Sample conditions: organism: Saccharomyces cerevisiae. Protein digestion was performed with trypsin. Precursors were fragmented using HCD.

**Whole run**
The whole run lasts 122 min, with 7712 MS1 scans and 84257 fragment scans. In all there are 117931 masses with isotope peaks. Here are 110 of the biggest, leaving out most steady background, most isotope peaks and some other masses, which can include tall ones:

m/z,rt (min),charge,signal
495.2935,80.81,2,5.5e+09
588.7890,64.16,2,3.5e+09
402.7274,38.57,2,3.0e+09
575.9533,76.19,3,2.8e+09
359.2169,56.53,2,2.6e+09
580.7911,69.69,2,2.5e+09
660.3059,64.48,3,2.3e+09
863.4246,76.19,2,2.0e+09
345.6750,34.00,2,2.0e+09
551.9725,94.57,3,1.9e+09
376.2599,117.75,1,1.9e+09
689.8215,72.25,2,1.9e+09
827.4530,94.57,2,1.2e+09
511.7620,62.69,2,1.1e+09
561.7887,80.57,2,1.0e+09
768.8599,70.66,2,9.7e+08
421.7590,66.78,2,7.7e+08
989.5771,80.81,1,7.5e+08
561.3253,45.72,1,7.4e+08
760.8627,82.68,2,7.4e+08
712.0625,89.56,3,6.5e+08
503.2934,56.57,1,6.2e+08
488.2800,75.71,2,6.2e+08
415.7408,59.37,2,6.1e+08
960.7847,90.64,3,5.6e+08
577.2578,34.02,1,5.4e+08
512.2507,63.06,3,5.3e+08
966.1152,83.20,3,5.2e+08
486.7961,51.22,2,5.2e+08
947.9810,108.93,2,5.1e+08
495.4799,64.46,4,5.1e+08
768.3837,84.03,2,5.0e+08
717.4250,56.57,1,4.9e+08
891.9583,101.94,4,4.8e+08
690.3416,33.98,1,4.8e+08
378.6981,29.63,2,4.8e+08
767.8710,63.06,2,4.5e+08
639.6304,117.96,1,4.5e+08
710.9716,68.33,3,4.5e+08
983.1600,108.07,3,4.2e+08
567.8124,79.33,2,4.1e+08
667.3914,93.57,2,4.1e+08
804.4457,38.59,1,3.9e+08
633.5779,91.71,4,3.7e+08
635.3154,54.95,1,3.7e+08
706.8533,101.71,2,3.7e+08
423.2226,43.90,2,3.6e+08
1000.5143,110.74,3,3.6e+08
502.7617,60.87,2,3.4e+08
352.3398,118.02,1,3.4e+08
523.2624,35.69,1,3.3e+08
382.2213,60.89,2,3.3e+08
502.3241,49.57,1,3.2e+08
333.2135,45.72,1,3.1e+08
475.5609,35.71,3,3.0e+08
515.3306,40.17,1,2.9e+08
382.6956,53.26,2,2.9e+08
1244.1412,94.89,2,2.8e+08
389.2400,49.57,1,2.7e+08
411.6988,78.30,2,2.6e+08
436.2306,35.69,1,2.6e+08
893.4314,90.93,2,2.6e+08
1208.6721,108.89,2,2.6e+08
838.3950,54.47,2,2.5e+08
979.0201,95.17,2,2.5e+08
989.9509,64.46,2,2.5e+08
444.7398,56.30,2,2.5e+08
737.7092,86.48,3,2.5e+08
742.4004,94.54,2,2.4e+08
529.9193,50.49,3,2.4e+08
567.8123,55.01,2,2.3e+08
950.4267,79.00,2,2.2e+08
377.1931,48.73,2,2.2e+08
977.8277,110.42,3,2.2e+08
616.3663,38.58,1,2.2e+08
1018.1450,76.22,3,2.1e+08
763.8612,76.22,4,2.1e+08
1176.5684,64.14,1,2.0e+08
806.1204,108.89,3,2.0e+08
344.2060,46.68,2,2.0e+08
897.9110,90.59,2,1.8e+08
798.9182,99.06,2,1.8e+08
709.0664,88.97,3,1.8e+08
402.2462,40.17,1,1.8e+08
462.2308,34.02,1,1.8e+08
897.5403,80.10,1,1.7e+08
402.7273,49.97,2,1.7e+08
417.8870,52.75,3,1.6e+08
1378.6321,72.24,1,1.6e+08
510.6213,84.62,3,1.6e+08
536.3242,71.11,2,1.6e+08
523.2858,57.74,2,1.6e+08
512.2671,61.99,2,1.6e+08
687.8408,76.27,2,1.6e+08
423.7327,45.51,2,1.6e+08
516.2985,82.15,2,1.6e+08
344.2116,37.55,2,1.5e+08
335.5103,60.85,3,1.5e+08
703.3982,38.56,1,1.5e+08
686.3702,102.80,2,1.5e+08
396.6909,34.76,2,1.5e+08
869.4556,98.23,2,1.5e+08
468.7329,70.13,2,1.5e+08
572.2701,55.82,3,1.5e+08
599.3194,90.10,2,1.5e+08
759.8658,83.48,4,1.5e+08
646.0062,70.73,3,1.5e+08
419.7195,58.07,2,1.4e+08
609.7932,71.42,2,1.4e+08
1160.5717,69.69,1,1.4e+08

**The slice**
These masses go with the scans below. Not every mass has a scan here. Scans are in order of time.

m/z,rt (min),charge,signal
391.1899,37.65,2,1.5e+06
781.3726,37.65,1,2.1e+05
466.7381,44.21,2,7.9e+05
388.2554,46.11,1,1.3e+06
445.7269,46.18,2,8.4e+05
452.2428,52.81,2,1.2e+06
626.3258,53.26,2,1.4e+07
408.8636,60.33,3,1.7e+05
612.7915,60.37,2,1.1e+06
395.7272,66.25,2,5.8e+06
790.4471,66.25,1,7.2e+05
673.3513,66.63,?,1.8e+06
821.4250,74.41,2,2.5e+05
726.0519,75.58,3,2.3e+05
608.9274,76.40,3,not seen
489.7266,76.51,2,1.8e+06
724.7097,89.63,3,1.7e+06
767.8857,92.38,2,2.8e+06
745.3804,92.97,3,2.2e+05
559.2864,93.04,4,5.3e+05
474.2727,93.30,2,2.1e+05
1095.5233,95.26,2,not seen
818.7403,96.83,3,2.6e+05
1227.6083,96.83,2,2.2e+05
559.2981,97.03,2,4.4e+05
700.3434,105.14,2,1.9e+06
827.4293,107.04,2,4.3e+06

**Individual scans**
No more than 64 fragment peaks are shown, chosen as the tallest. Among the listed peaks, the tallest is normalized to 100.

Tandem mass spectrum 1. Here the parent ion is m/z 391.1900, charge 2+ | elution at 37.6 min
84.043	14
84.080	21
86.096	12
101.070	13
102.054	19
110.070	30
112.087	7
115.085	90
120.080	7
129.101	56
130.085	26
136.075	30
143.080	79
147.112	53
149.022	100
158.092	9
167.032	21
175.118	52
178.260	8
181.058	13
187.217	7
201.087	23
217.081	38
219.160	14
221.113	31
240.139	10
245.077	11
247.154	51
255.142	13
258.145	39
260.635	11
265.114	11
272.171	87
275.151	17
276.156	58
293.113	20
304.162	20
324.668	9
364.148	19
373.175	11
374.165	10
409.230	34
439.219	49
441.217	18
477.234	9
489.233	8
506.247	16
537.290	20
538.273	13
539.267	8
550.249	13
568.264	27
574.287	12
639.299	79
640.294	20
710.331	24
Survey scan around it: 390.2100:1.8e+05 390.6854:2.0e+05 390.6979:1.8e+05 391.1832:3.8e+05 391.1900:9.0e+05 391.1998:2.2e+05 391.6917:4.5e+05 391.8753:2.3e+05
Annotation:
y1 +K 147.112
y2 +E 276.156
y3 +Y 439.219
y4 +E 568.264
y5 +A 639.299
y6 +A 710.331
b2 +AA 143.080
y1-H2O 129.101
y1-NH3 130.085
y2-H2O 258.145
y4-H2O 550.249
a2 115.085
AEY internal 364.148
imm(E-H2O) 84.043
imm(K-NH3) 84.080
imm(E) 102.054
imm(Y) 136.075
Interpretation: AAAEYEK - 0.99

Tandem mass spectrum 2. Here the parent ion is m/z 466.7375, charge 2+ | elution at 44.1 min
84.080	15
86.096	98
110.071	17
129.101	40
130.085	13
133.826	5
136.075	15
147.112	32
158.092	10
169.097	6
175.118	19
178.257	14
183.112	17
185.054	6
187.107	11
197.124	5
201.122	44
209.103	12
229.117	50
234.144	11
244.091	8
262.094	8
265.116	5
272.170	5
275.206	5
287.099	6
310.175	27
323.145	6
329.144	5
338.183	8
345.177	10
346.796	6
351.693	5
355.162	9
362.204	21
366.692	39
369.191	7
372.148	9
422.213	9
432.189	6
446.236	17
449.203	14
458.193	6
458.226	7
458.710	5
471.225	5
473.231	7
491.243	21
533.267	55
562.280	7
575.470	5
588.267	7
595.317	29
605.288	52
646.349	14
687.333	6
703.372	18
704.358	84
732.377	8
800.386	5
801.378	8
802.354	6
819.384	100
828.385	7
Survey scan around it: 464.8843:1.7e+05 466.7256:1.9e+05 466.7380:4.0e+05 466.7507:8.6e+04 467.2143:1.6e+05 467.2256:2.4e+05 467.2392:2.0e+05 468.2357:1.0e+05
Annotation:
y1 +K 147.112
y2 +S 234.144
y3 +Q 362.204
y4 +E 491.243
y5 +N 605.288
y6 +V 704.358
y7 +D 819.384
b2 +ID 229.117
y1-H2O 129.101
y1-NH3 130.085
y3-NH3 345.177
y4-H2O 473.231
y5-NH3 588.267
y6-NH3 687.333
y7-H2O 801.378
y7-NH3 802.354
b3-H2O 310.175
a2 201.122
prec-NH3²⁺ 458.226
NE internal 244.091
DVN internal 329.144
NEQ internal 372.148
imm(K-NH3) 84.080
imm(L/I) 86.096
Interpretation: IDVNEQSK - 0.99

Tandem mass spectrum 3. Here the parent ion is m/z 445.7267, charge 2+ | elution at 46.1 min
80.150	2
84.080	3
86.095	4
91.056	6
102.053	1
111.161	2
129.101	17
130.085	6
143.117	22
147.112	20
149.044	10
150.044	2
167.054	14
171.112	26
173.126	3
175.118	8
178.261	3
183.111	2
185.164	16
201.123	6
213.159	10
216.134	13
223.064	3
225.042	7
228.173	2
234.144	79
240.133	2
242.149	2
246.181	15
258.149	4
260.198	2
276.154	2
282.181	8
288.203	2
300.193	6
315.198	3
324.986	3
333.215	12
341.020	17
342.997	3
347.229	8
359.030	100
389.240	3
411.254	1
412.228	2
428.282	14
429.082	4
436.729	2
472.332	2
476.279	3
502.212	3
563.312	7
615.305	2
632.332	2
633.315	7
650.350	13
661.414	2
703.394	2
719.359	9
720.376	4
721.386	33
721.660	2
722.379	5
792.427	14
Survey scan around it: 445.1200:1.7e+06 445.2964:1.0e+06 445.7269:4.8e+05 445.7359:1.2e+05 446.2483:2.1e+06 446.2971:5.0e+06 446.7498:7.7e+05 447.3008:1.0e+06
Annotation:
y1 +K 147.112
y2 +E 276.154
y3 +I 389.240
y4 +S 476.279
y5 +S 563.312
b5 502.212
b6 +I 615.305
y1-H2O 129.101
y1-NH3 130.085
y2-H2O 258.149
prec-H2O²⁺ 436.729
imm(K-NH3) 84.080
imm(L/I) 86.095
Interpretation: PETSSIEK - 0.35 or KEDELEK - 0.15

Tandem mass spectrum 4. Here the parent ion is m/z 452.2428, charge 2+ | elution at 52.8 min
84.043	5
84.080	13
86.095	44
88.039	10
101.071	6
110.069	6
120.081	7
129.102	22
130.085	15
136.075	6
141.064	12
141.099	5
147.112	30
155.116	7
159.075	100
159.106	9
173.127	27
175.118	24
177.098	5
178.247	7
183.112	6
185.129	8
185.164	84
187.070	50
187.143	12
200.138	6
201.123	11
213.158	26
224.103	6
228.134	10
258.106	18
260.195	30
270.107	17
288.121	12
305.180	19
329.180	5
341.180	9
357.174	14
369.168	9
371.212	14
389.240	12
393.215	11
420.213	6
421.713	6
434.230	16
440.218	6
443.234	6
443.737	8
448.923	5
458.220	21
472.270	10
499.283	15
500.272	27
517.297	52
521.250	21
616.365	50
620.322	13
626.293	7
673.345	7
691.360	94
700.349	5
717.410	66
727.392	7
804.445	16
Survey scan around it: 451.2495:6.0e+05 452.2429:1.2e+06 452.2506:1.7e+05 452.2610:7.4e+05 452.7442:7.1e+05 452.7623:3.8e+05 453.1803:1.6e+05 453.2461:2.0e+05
Annotation:
y1 +K 147.112
y2 +I 260.195
y3 +E 389.240
y4 +Q 517.297
y5 +V 616.365
y6 +T 717.410
b2 +DA 187.070
b3 +T 288.121
y1-H2O 129.102
y1-NH3 130.085
y4-H2O 499.283
y4-NH3 500.272
b3-H2O 270.107
a1 88.039
a2 159.075
prec-H2O²⁺ 443.234
prec-NH3²⁺ 443.737
TV-CO internal 173.127
TV-H2O internal 183.112
VQ-CO internal 200.138
TV internal 201.123
VQ internal 228.134
QE internal 258.106
TVQ internal 329.180
VQE internal 357.174
TVQE internal 458.220
imm(E-H2O) 84.043
imm(K-NH3) 84.080
imm(L/I) 86.095
imm(Q) 101.071
Interpretation: DATVQEIK - 0.99

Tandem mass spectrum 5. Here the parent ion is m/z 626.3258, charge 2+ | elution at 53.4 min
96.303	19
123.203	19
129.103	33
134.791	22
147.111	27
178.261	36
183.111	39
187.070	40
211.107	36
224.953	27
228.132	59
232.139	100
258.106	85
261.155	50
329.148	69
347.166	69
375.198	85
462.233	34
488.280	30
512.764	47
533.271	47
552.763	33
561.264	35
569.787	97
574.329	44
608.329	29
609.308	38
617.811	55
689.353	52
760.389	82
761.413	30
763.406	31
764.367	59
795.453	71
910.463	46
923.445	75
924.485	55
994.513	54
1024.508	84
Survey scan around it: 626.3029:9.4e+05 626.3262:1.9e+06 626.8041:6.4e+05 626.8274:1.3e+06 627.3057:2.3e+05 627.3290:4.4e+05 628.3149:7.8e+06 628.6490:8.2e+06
Annotation: -
Interpretation: no peptide assigned

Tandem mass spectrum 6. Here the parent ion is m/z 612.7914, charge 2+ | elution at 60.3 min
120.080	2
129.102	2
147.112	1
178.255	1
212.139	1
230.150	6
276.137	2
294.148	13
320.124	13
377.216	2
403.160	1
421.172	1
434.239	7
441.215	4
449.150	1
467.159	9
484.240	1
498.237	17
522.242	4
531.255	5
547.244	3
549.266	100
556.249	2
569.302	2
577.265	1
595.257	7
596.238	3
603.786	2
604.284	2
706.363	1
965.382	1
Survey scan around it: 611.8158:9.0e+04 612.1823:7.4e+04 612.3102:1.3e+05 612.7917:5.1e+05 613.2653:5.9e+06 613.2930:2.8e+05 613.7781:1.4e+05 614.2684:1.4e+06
Annotation:
y5 569.302
y6 +H 706.363
y8²⁺ +NF 484.240
y10²⁺ +GE 577.265
b9 965.382
b10²⁺ +K 547.244
b6-NH3²⁺ 320.124
prec-H2O²⁺ 603.786
prec-NH3²⁺ 604.284
imm(F) 120.080
Interpretation: AGENFHHGDKL - 0.90

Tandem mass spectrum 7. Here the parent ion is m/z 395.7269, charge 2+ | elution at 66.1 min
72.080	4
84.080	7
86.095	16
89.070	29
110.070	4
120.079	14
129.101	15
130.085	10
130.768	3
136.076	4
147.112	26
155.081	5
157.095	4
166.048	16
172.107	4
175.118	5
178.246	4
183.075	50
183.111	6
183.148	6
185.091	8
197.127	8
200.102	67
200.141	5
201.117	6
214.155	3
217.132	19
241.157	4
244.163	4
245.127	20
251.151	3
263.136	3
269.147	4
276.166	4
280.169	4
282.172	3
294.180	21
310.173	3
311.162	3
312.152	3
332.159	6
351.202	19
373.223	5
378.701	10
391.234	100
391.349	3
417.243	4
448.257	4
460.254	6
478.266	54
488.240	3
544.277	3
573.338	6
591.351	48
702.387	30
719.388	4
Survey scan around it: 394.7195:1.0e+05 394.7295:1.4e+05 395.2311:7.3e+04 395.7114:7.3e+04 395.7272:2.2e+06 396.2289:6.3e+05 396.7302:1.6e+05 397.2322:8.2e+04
Annotation:
y1 +K 147.112
y2 +F 294.180
y3 +P 391.234
y4 +S 478.266
y5 +I 591.351
b2 +AQ 200.102
y1-H2O 129.101
y1-NH3 130.085
y3-H2O 373.223
y4-H2O 460.254
y5-H2O 573.338
y6-NH3 702.387
y6-H2O²⁺ 351.202
b2-NH3 183.075
a2 172.107
SP-CO internal 157.095
SP internal 185.091
PF-CO internal 217.132
PF internal 245.127
SPF internal 332.159
imm(K-NH3) 84.080
imm(L/I) 86.095
imm(F) 120.079
Interpretation: AQISPFK - 0.99

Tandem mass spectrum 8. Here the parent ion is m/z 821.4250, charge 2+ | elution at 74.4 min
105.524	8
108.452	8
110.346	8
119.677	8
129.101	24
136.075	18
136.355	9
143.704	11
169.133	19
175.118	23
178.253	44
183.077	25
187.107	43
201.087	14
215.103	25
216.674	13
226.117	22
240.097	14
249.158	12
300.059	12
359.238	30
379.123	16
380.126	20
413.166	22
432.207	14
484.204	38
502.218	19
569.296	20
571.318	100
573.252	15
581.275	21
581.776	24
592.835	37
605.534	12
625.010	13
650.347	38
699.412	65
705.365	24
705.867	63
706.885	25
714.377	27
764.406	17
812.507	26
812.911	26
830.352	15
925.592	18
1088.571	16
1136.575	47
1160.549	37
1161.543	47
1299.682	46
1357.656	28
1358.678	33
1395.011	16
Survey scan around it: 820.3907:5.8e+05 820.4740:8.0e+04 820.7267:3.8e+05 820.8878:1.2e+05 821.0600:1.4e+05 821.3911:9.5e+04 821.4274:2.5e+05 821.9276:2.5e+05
Annotation:
y1 +R 175.118
y3 +AI 359.238
y5 +PD 571.318
y6 +K 699.412
y7 +I 812.507
y8 +L 925.592
y11²⁺ +GSD 592.835
y12 +N[+0.9840] 1299.682
y12²⁺ 650.347
y13²⁺ +Q 714.377
b2 +DV 215.103
b8 830.352
y13-H2O²⁺ 705.365
y13-NH3²⁺ 705.867
a2 187.107
prec-NH3²⁺ 812.911
Interpretation: DVQN[+0.9840]GSDLIKPDAIR - 0.98

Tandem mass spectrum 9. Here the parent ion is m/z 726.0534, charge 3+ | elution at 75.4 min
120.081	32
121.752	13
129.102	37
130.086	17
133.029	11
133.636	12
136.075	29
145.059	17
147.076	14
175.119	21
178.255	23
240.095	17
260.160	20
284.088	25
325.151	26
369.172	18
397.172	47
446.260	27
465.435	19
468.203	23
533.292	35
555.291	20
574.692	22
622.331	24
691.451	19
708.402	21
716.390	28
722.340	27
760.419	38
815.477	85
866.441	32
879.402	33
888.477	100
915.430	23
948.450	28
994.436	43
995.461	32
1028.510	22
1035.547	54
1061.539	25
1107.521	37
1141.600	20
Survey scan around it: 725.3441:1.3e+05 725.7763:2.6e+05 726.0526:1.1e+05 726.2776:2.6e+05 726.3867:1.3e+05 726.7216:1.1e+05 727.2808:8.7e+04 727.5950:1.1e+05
Annotation:
y4 446.260
y5 +S 533.292
y7 +VQ 760.419
y9 +GA 888.477
y10 +F 1035.547
b9 1028.510
b10 +L 1141.600
y1-H2O 129.102
y1-NH3 130.086
imm(F) 120.081
Interpretation: VLKEQC[+71.0371]QGALFGAVQSPTTK - 0.90

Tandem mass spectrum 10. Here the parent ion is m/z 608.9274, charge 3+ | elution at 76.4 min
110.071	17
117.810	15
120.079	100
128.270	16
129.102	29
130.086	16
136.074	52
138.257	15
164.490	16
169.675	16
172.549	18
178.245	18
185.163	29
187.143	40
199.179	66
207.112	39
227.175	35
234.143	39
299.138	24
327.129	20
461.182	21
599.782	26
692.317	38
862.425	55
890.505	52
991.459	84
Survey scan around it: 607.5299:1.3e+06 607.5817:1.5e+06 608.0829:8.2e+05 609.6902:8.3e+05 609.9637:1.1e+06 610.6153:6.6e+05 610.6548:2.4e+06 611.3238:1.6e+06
Annotation: -
Interpretation: unidentified

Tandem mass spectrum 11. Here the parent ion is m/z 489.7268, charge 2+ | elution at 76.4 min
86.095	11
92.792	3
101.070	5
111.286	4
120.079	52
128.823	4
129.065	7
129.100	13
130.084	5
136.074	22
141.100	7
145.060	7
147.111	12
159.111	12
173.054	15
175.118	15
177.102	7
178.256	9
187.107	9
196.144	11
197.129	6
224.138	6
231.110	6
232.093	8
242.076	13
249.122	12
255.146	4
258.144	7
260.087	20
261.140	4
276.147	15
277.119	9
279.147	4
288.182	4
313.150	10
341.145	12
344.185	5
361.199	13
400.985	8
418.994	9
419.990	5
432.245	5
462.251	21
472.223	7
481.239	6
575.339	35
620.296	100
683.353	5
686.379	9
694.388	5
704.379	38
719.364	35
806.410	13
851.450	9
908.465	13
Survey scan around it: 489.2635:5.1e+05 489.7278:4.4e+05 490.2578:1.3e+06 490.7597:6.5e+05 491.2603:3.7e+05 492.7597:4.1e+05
Annotation:
y1 +R 175.118
y2 +W 361.199
y4 +MQ 620.296
y5 +V 719.364
y6 +S 806.410
b2 +DG 173.054
b3 +S 260.087
y3-NH3 472.223
b3-H2O 242.076
b4-H2O 341.145
a2 145.060
a3 232.093
imm(Q) 101.070
Interpretation: DGSVMQWR - 0.99
Further peaks fit a co-eluting peptide: AGFEISVEK [z=2] - b2 129.065, y1 147.111, y5 575.339, y6 704.379, y7 851.450, y8 908.465

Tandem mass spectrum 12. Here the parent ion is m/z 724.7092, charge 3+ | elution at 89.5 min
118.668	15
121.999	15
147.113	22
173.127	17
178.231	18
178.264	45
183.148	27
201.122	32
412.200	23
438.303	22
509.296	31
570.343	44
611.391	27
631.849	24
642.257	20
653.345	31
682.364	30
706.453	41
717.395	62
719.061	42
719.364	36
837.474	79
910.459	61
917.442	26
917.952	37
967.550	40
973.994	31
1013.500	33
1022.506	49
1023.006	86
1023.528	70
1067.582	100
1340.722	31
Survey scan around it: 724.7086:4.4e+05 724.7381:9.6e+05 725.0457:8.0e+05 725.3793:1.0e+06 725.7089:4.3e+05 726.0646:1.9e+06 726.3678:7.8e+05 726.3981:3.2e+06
Annotation: -
Interpretation: no reliable match

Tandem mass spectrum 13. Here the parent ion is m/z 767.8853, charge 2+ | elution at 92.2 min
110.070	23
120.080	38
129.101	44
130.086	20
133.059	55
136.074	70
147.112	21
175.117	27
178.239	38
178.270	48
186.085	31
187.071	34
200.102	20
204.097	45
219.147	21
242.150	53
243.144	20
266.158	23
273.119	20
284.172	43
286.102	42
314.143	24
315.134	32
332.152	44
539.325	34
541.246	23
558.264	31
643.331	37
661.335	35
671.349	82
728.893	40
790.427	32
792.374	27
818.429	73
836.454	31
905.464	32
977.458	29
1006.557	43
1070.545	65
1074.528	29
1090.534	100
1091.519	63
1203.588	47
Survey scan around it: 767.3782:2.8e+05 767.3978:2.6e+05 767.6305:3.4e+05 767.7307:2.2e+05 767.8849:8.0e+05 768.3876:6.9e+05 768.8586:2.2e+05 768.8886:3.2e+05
Annotation:
y1 +N 133.059
y2 +A 204.097
y3 +Q 332.152
b4 558.264
b5 +I 671.349
b6 +F 818.429
b7 +S 905.464
b9 +GQ 1090.534
y2-H2O 186.085
y2-NH3 187.071
y3-H2O 314.143
y3-NH3 315.134
b4-NH3 541.246
a6 790.427
SGQ internal 273.119
imm(F) 120.080
Interpretation: KQDWIFSGQLQAN - 0.99

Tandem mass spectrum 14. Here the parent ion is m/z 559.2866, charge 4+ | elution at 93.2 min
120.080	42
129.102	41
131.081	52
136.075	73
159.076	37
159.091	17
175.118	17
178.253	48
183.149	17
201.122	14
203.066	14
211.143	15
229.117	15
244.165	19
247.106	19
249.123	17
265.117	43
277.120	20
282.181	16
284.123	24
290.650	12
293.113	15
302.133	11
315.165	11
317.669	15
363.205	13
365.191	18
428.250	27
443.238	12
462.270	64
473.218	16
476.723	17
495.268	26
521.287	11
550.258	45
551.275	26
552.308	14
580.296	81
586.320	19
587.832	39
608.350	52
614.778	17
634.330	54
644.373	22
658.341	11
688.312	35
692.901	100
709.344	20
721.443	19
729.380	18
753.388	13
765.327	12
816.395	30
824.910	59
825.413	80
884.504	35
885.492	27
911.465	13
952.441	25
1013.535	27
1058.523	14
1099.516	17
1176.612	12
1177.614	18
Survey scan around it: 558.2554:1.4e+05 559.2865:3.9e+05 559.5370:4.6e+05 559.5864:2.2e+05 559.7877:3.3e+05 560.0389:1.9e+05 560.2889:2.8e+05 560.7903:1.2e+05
Annotation:
y2 +PK 244.165
y4 +NH 495.268
y5 +I 608.350
y6 +L 721.443
y7 +Y 884.504
y8 +E 1013.535
y9 +Y 1176.612
y14²⁺ 824.910
b2 +SA 159.076
b6 586.320
b10 911.465
b11 +F 1058.523
y1-H2O 129.102
y9-NH3²⁺ 580.296
y14-NH3²⁺ 816.395
a2 131.081
ADK internal 315.165
INH internal 365.191
ADKI internal 428.250
imm(F) 120.080
imm(Y) 136.075
y14²⁺+i 825.413
Interpretation: SAADKIPGGNFYEYLINHPK - 0.99

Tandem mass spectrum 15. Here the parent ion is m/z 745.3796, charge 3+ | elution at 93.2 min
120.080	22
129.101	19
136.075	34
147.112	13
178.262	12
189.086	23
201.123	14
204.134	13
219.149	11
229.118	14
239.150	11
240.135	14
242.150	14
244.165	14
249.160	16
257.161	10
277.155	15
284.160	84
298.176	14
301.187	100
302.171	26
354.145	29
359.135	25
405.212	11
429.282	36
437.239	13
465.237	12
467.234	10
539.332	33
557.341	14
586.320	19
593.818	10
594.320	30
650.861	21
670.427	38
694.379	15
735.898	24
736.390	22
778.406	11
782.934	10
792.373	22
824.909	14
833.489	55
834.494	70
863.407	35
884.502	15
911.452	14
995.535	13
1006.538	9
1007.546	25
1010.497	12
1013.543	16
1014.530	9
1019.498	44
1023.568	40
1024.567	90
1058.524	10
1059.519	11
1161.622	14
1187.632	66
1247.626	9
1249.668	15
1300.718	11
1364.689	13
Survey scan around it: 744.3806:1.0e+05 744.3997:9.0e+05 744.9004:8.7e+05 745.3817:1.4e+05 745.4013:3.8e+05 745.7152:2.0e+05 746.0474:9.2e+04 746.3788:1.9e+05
The same neutral mass as scan 14, in a different charge state and at about the same time. The peaks in common include scan 14's b6, b10, b11, y2, y7, y8 and y14²⁺.
Annotation:
y1 +K 147.112
y2 +P 244.165
y7 884.502
y8 +E 1013.543
y14²⁺ 824.909
b6 586.320
b10 911.452
b11 +F 1058.524
y1-H2O 129.101
y8-H2O 995.535
imm(F) 120.080
imm(Y) 136.075
b11+i 1059.519
Interpretation: SAADKIPGGNFYEYLINHPK - 0.90

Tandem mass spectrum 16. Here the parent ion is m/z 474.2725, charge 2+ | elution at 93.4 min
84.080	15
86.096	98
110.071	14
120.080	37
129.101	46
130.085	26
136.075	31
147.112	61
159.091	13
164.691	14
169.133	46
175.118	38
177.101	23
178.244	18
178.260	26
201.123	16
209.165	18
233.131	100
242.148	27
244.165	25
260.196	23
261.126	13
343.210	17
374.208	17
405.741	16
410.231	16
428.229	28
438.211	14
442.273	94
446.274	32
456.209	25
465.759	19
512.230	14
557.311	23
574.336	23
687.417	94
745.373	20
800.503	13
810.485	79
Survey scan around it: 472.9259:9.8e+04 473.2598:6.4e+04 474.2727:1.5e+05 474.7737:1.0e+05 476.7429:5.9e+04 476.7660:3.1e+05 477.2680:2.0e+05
Annotation:
y1 +K 147.112
y2 +L 260.196
y3 +W 446.274
y4 +Q 574.336
y5 +L 687.417
y6 +I 800.503
b2 +M[+15.9949]I 261.126
b3 +L 374.208
y1-H2O 129.101
y1-NH3 130.085
y4-NH3 557.311
a2 233.131
prec-CH4SO²⁺ 442.273
prec-NH3²⁺ 465.759
LQ internal 242.148
LQW internal 428.229
imm(K-NH3) 84.080
imm(L/I) 86.096
imm(W) 159.091
Interpretation: M[+15.9949]ILQWLK - 0.99

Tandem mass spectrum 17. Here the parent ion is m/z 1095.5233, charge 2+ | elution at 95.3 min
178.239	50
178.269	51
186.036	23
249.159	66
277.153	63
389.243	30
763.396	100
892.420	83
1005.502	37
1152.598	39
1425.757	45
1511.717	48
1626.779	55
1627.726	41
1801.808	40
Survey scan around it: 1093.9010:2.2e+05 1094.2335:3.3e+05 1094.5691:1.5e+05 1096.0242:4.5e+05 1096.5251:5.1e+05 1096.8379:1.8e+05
Annotation:
y7 763.396
y8 +E 892.420
y9 +L 1005.502
y10 +F 1152.598
y14 1511.717
y15 +D 1626.779
b2 +IY 277.153
b16 1801.808
a2 249.159
Interpretation: IYLC[+71.0371]DSGSQFLEGTTDITR - 0.90

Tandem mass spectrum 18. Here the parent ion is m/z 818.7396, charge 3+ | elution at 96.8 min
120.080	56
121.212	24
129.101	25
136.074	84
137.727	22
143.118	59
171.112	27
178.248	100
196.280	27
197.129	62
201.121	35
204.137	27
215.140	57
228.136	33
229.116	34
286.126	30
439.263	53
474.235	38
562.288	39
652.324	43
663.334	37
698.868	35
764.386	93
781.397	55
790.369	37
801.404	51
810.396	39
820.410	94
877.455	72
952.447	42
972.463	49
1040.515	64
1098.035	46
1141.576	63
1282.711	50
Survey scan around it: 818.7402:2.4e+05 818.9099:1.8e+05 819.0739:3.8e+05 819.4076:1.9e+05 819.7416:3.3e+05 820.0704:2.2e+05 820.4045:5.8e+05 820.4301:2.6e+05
Annotation:
y6 562.288
y7 +T 663.334
y8 +T 764.386
y9 +L 877.455
y10 +Y 1040.515
y11 +T 1141.576
b2 +PV 197.129
b4 +IE 439.263
b7 +IND 781.397
y1-H2O 129.101
imm(F) 120.080
imm(Y) 136.074
Interpretation: PVIEINDQEQFTYLTTTAAGDK - 0.90

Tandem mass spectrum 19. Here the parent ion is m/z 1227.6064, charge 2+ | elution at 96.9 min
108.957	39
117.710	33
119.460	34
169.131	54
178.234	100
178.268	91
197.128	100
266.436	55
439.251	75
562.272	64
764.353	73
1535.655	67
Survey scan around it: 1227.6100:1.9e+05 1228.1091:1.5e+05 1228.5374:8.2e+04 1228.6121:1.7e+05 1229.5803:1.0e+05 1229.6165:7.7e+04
Annotation:
y6 562.272
b2 +PV 197.128
b4 +IE 439.251
a2 169.131
Interpretation: PVIEINDQEQFTYLTTTAAGDK - 0.60

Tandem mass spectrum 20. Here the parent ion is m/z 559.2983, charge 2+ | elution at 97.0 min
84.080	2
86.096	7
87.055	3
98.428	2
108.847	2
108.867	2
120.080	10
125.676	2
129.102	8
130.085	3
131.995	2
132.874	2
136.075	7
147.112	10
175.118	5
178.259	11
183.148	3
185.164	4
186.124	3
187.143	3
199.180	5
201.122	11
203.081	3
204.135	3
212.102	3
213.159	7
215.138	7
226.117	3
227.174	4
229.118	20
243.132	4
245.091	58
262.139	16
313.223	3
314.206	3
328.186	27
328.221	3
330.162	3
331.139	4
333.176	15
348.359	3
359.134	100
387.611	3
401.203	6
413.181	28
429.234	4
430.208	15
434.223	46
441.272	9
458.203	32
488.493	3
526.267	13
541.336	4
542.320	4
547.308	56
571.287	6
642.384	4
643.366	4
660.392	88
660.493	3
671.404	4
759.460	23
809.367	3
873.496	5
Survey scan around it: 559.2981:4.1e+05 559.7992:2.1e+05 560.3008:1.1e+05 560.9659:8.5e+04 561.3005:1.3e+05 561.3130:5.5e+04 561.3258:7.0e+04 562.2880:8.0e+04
Annotation:
y1 +K 147.112
y2 +D 262.139
y3 +A 333.176
y4 +T 434.223
y5 +L 547.308
y6 +L 660.392
y7 +V 759.460
y8 +N 873.496
b2 +FN[-17.0265] 245.091
b3 +N 359.134
b4 +V 458.203
b5 +L 571.287
y1-H2O 129.102
y1-NH3 130.085
y6-H2O 642.384
y6-NH3 643.366
a3 331.139
a4 430.208
VL-CO internal 185.164
LT-CO internal 187.143
LL-CO internal 199.180
VL internal 213.159
LT internal 215.138
LL internal 227.174
LLT internal 328.221
LTAD internal 401.203
imm(K-NH3) 84.080
imm(L/I) 86.096
imm(N) 87.055
imm(F) 120.080
Interpretation: FN[-17.0265]NVLLTADK - 0.75

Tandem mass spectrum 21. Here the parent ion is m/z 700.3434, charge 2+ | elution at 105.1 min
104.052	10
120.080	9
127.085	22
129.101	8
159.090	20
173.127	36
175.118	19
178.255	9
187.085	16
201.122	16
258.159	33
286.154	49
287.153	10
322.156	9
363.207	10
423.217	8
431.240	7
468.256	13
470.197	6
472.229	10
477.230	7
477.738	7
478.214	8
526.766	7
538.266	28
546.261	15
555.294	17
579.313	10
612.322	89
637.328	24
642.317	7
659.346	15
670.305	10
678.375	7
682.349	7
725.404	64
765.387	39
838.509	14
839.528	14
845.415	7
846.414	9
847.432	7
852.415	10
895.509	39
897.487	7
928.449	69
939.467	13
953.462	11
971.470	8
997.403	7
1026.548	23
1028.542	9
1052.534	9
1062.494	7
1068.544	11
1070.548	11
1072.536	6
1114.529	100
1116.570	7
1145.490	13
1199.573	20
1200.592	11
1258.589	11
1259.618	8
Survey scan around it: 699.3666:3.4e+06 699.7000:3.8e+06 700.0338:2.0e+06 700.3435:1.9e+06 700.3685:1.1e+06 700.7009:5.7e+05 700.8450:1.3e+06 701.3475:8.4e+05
Annotation:
y1 +R 175.118
y5 637.328
y6 +Q 765.387
y7 +Y 928.449
y8 +W 1114.529
b2 +VW 286.154
b3 +W 472.229
a2 258.159
imm(F) 120.080
imm(W) 159.090
Interpretation: VWWYQVSFER - 0.99
Further peaks fit a co-eluting peptide: LPENESLSTVMGILGSGVHR [z=3] - y5 555.294, y6 612.322, b6 670.305, y7 725.404, y9 895.509, b9 971.470, y10 1026.548, b12 1258.589

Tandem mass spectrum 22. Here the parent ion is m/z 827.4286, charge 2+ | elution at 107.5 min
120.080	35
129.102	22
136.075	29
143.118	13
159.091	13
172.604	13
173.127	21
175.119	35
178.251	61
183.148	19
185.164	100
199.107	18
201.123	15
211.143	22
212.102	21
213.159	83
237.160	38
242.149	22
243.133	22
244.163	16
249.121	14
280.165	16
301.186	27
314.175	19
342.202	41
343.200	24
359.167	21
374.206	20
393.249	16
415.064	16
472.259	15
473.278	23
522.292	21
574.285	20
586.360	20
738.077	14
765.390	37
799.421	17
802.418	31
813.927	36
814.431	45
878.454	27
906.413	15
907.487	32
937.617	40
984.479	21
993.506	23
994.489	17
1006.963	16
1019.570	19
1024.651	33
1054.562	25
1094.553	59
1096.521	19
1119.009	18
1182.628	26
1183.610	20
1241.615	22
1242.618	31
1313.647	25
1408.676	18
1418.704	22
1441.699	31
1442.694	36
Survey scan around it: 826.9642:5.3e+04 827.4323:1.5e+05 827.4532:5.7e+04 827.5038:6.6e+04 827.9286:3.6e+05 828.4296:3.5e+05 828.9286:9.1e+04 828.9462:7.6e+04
Annotation:
y3 +FVK 393.249
y4 +E 522.292
y6 +GW 765.390
y8 +DL 993.506
y9 +T 1094.553
y10 +F 1241.615
y12 +EA 1441.699
b2 +VI 213.159
b3 +E 342.202
b12 1408.676
y1-H2O 129.102
a2 185.164
imm(F) 120.080
imm(W) 159.091
y10+i 1242.618
y12+i 1442.694
Interpretation: VIEAFTDLGWEFVK - 0.99

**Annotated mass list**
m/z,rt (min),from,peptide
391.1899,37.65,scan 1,AAAEYEK
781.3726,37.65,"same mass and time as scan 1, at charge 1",AAAEYEK
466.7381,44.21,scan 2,IDVNEQSK
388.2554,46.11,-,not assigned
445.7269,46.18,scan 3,PETSSIEK (only a guess)
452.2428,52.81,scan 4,DATVQEIK
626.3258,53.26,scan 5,not assigned
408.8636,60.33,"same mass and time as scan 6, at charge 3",AGENFHHGDKL
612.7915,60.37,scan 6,AGENFHHGDKL
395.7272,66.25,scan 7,AQISPFK
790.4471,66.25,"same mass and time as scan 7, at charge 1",AQISPFK
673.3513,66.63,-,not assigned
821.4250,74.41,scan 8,DVQN[+0.9840]GSDLIKPDAIR
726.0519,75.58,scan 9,VLKEQC[+71.0371]QGALFGAVQSPTTK
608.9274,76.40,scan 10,not assigned
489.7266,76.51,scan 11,DGSVMQWR
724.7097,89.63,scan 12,not assigned
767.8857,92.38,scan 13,KQDWIFSGQLQAN
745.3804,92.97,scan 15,SAADKIPGGNFYEYLINHPK
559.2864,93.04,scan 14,SAADKIPGGNFYEYLINHPK
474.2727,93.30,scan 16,M[+15.9949]ILQWLK
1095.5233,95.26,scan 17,IYLC[+71.0371]DSGSQFLEGTTDITR
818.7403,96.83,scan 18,PVIEINDQEQFTYLTTTAAGDK
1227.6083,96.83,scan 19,PVIEINDQEQFTYLTTTAAGDK (uncertain)
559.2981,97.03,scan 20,FN[-17.0265]NVLLTADK (uncertain)
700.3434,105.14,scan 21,VWWYQVSFER
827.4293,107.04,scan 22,VIEAFTDLGWEFVK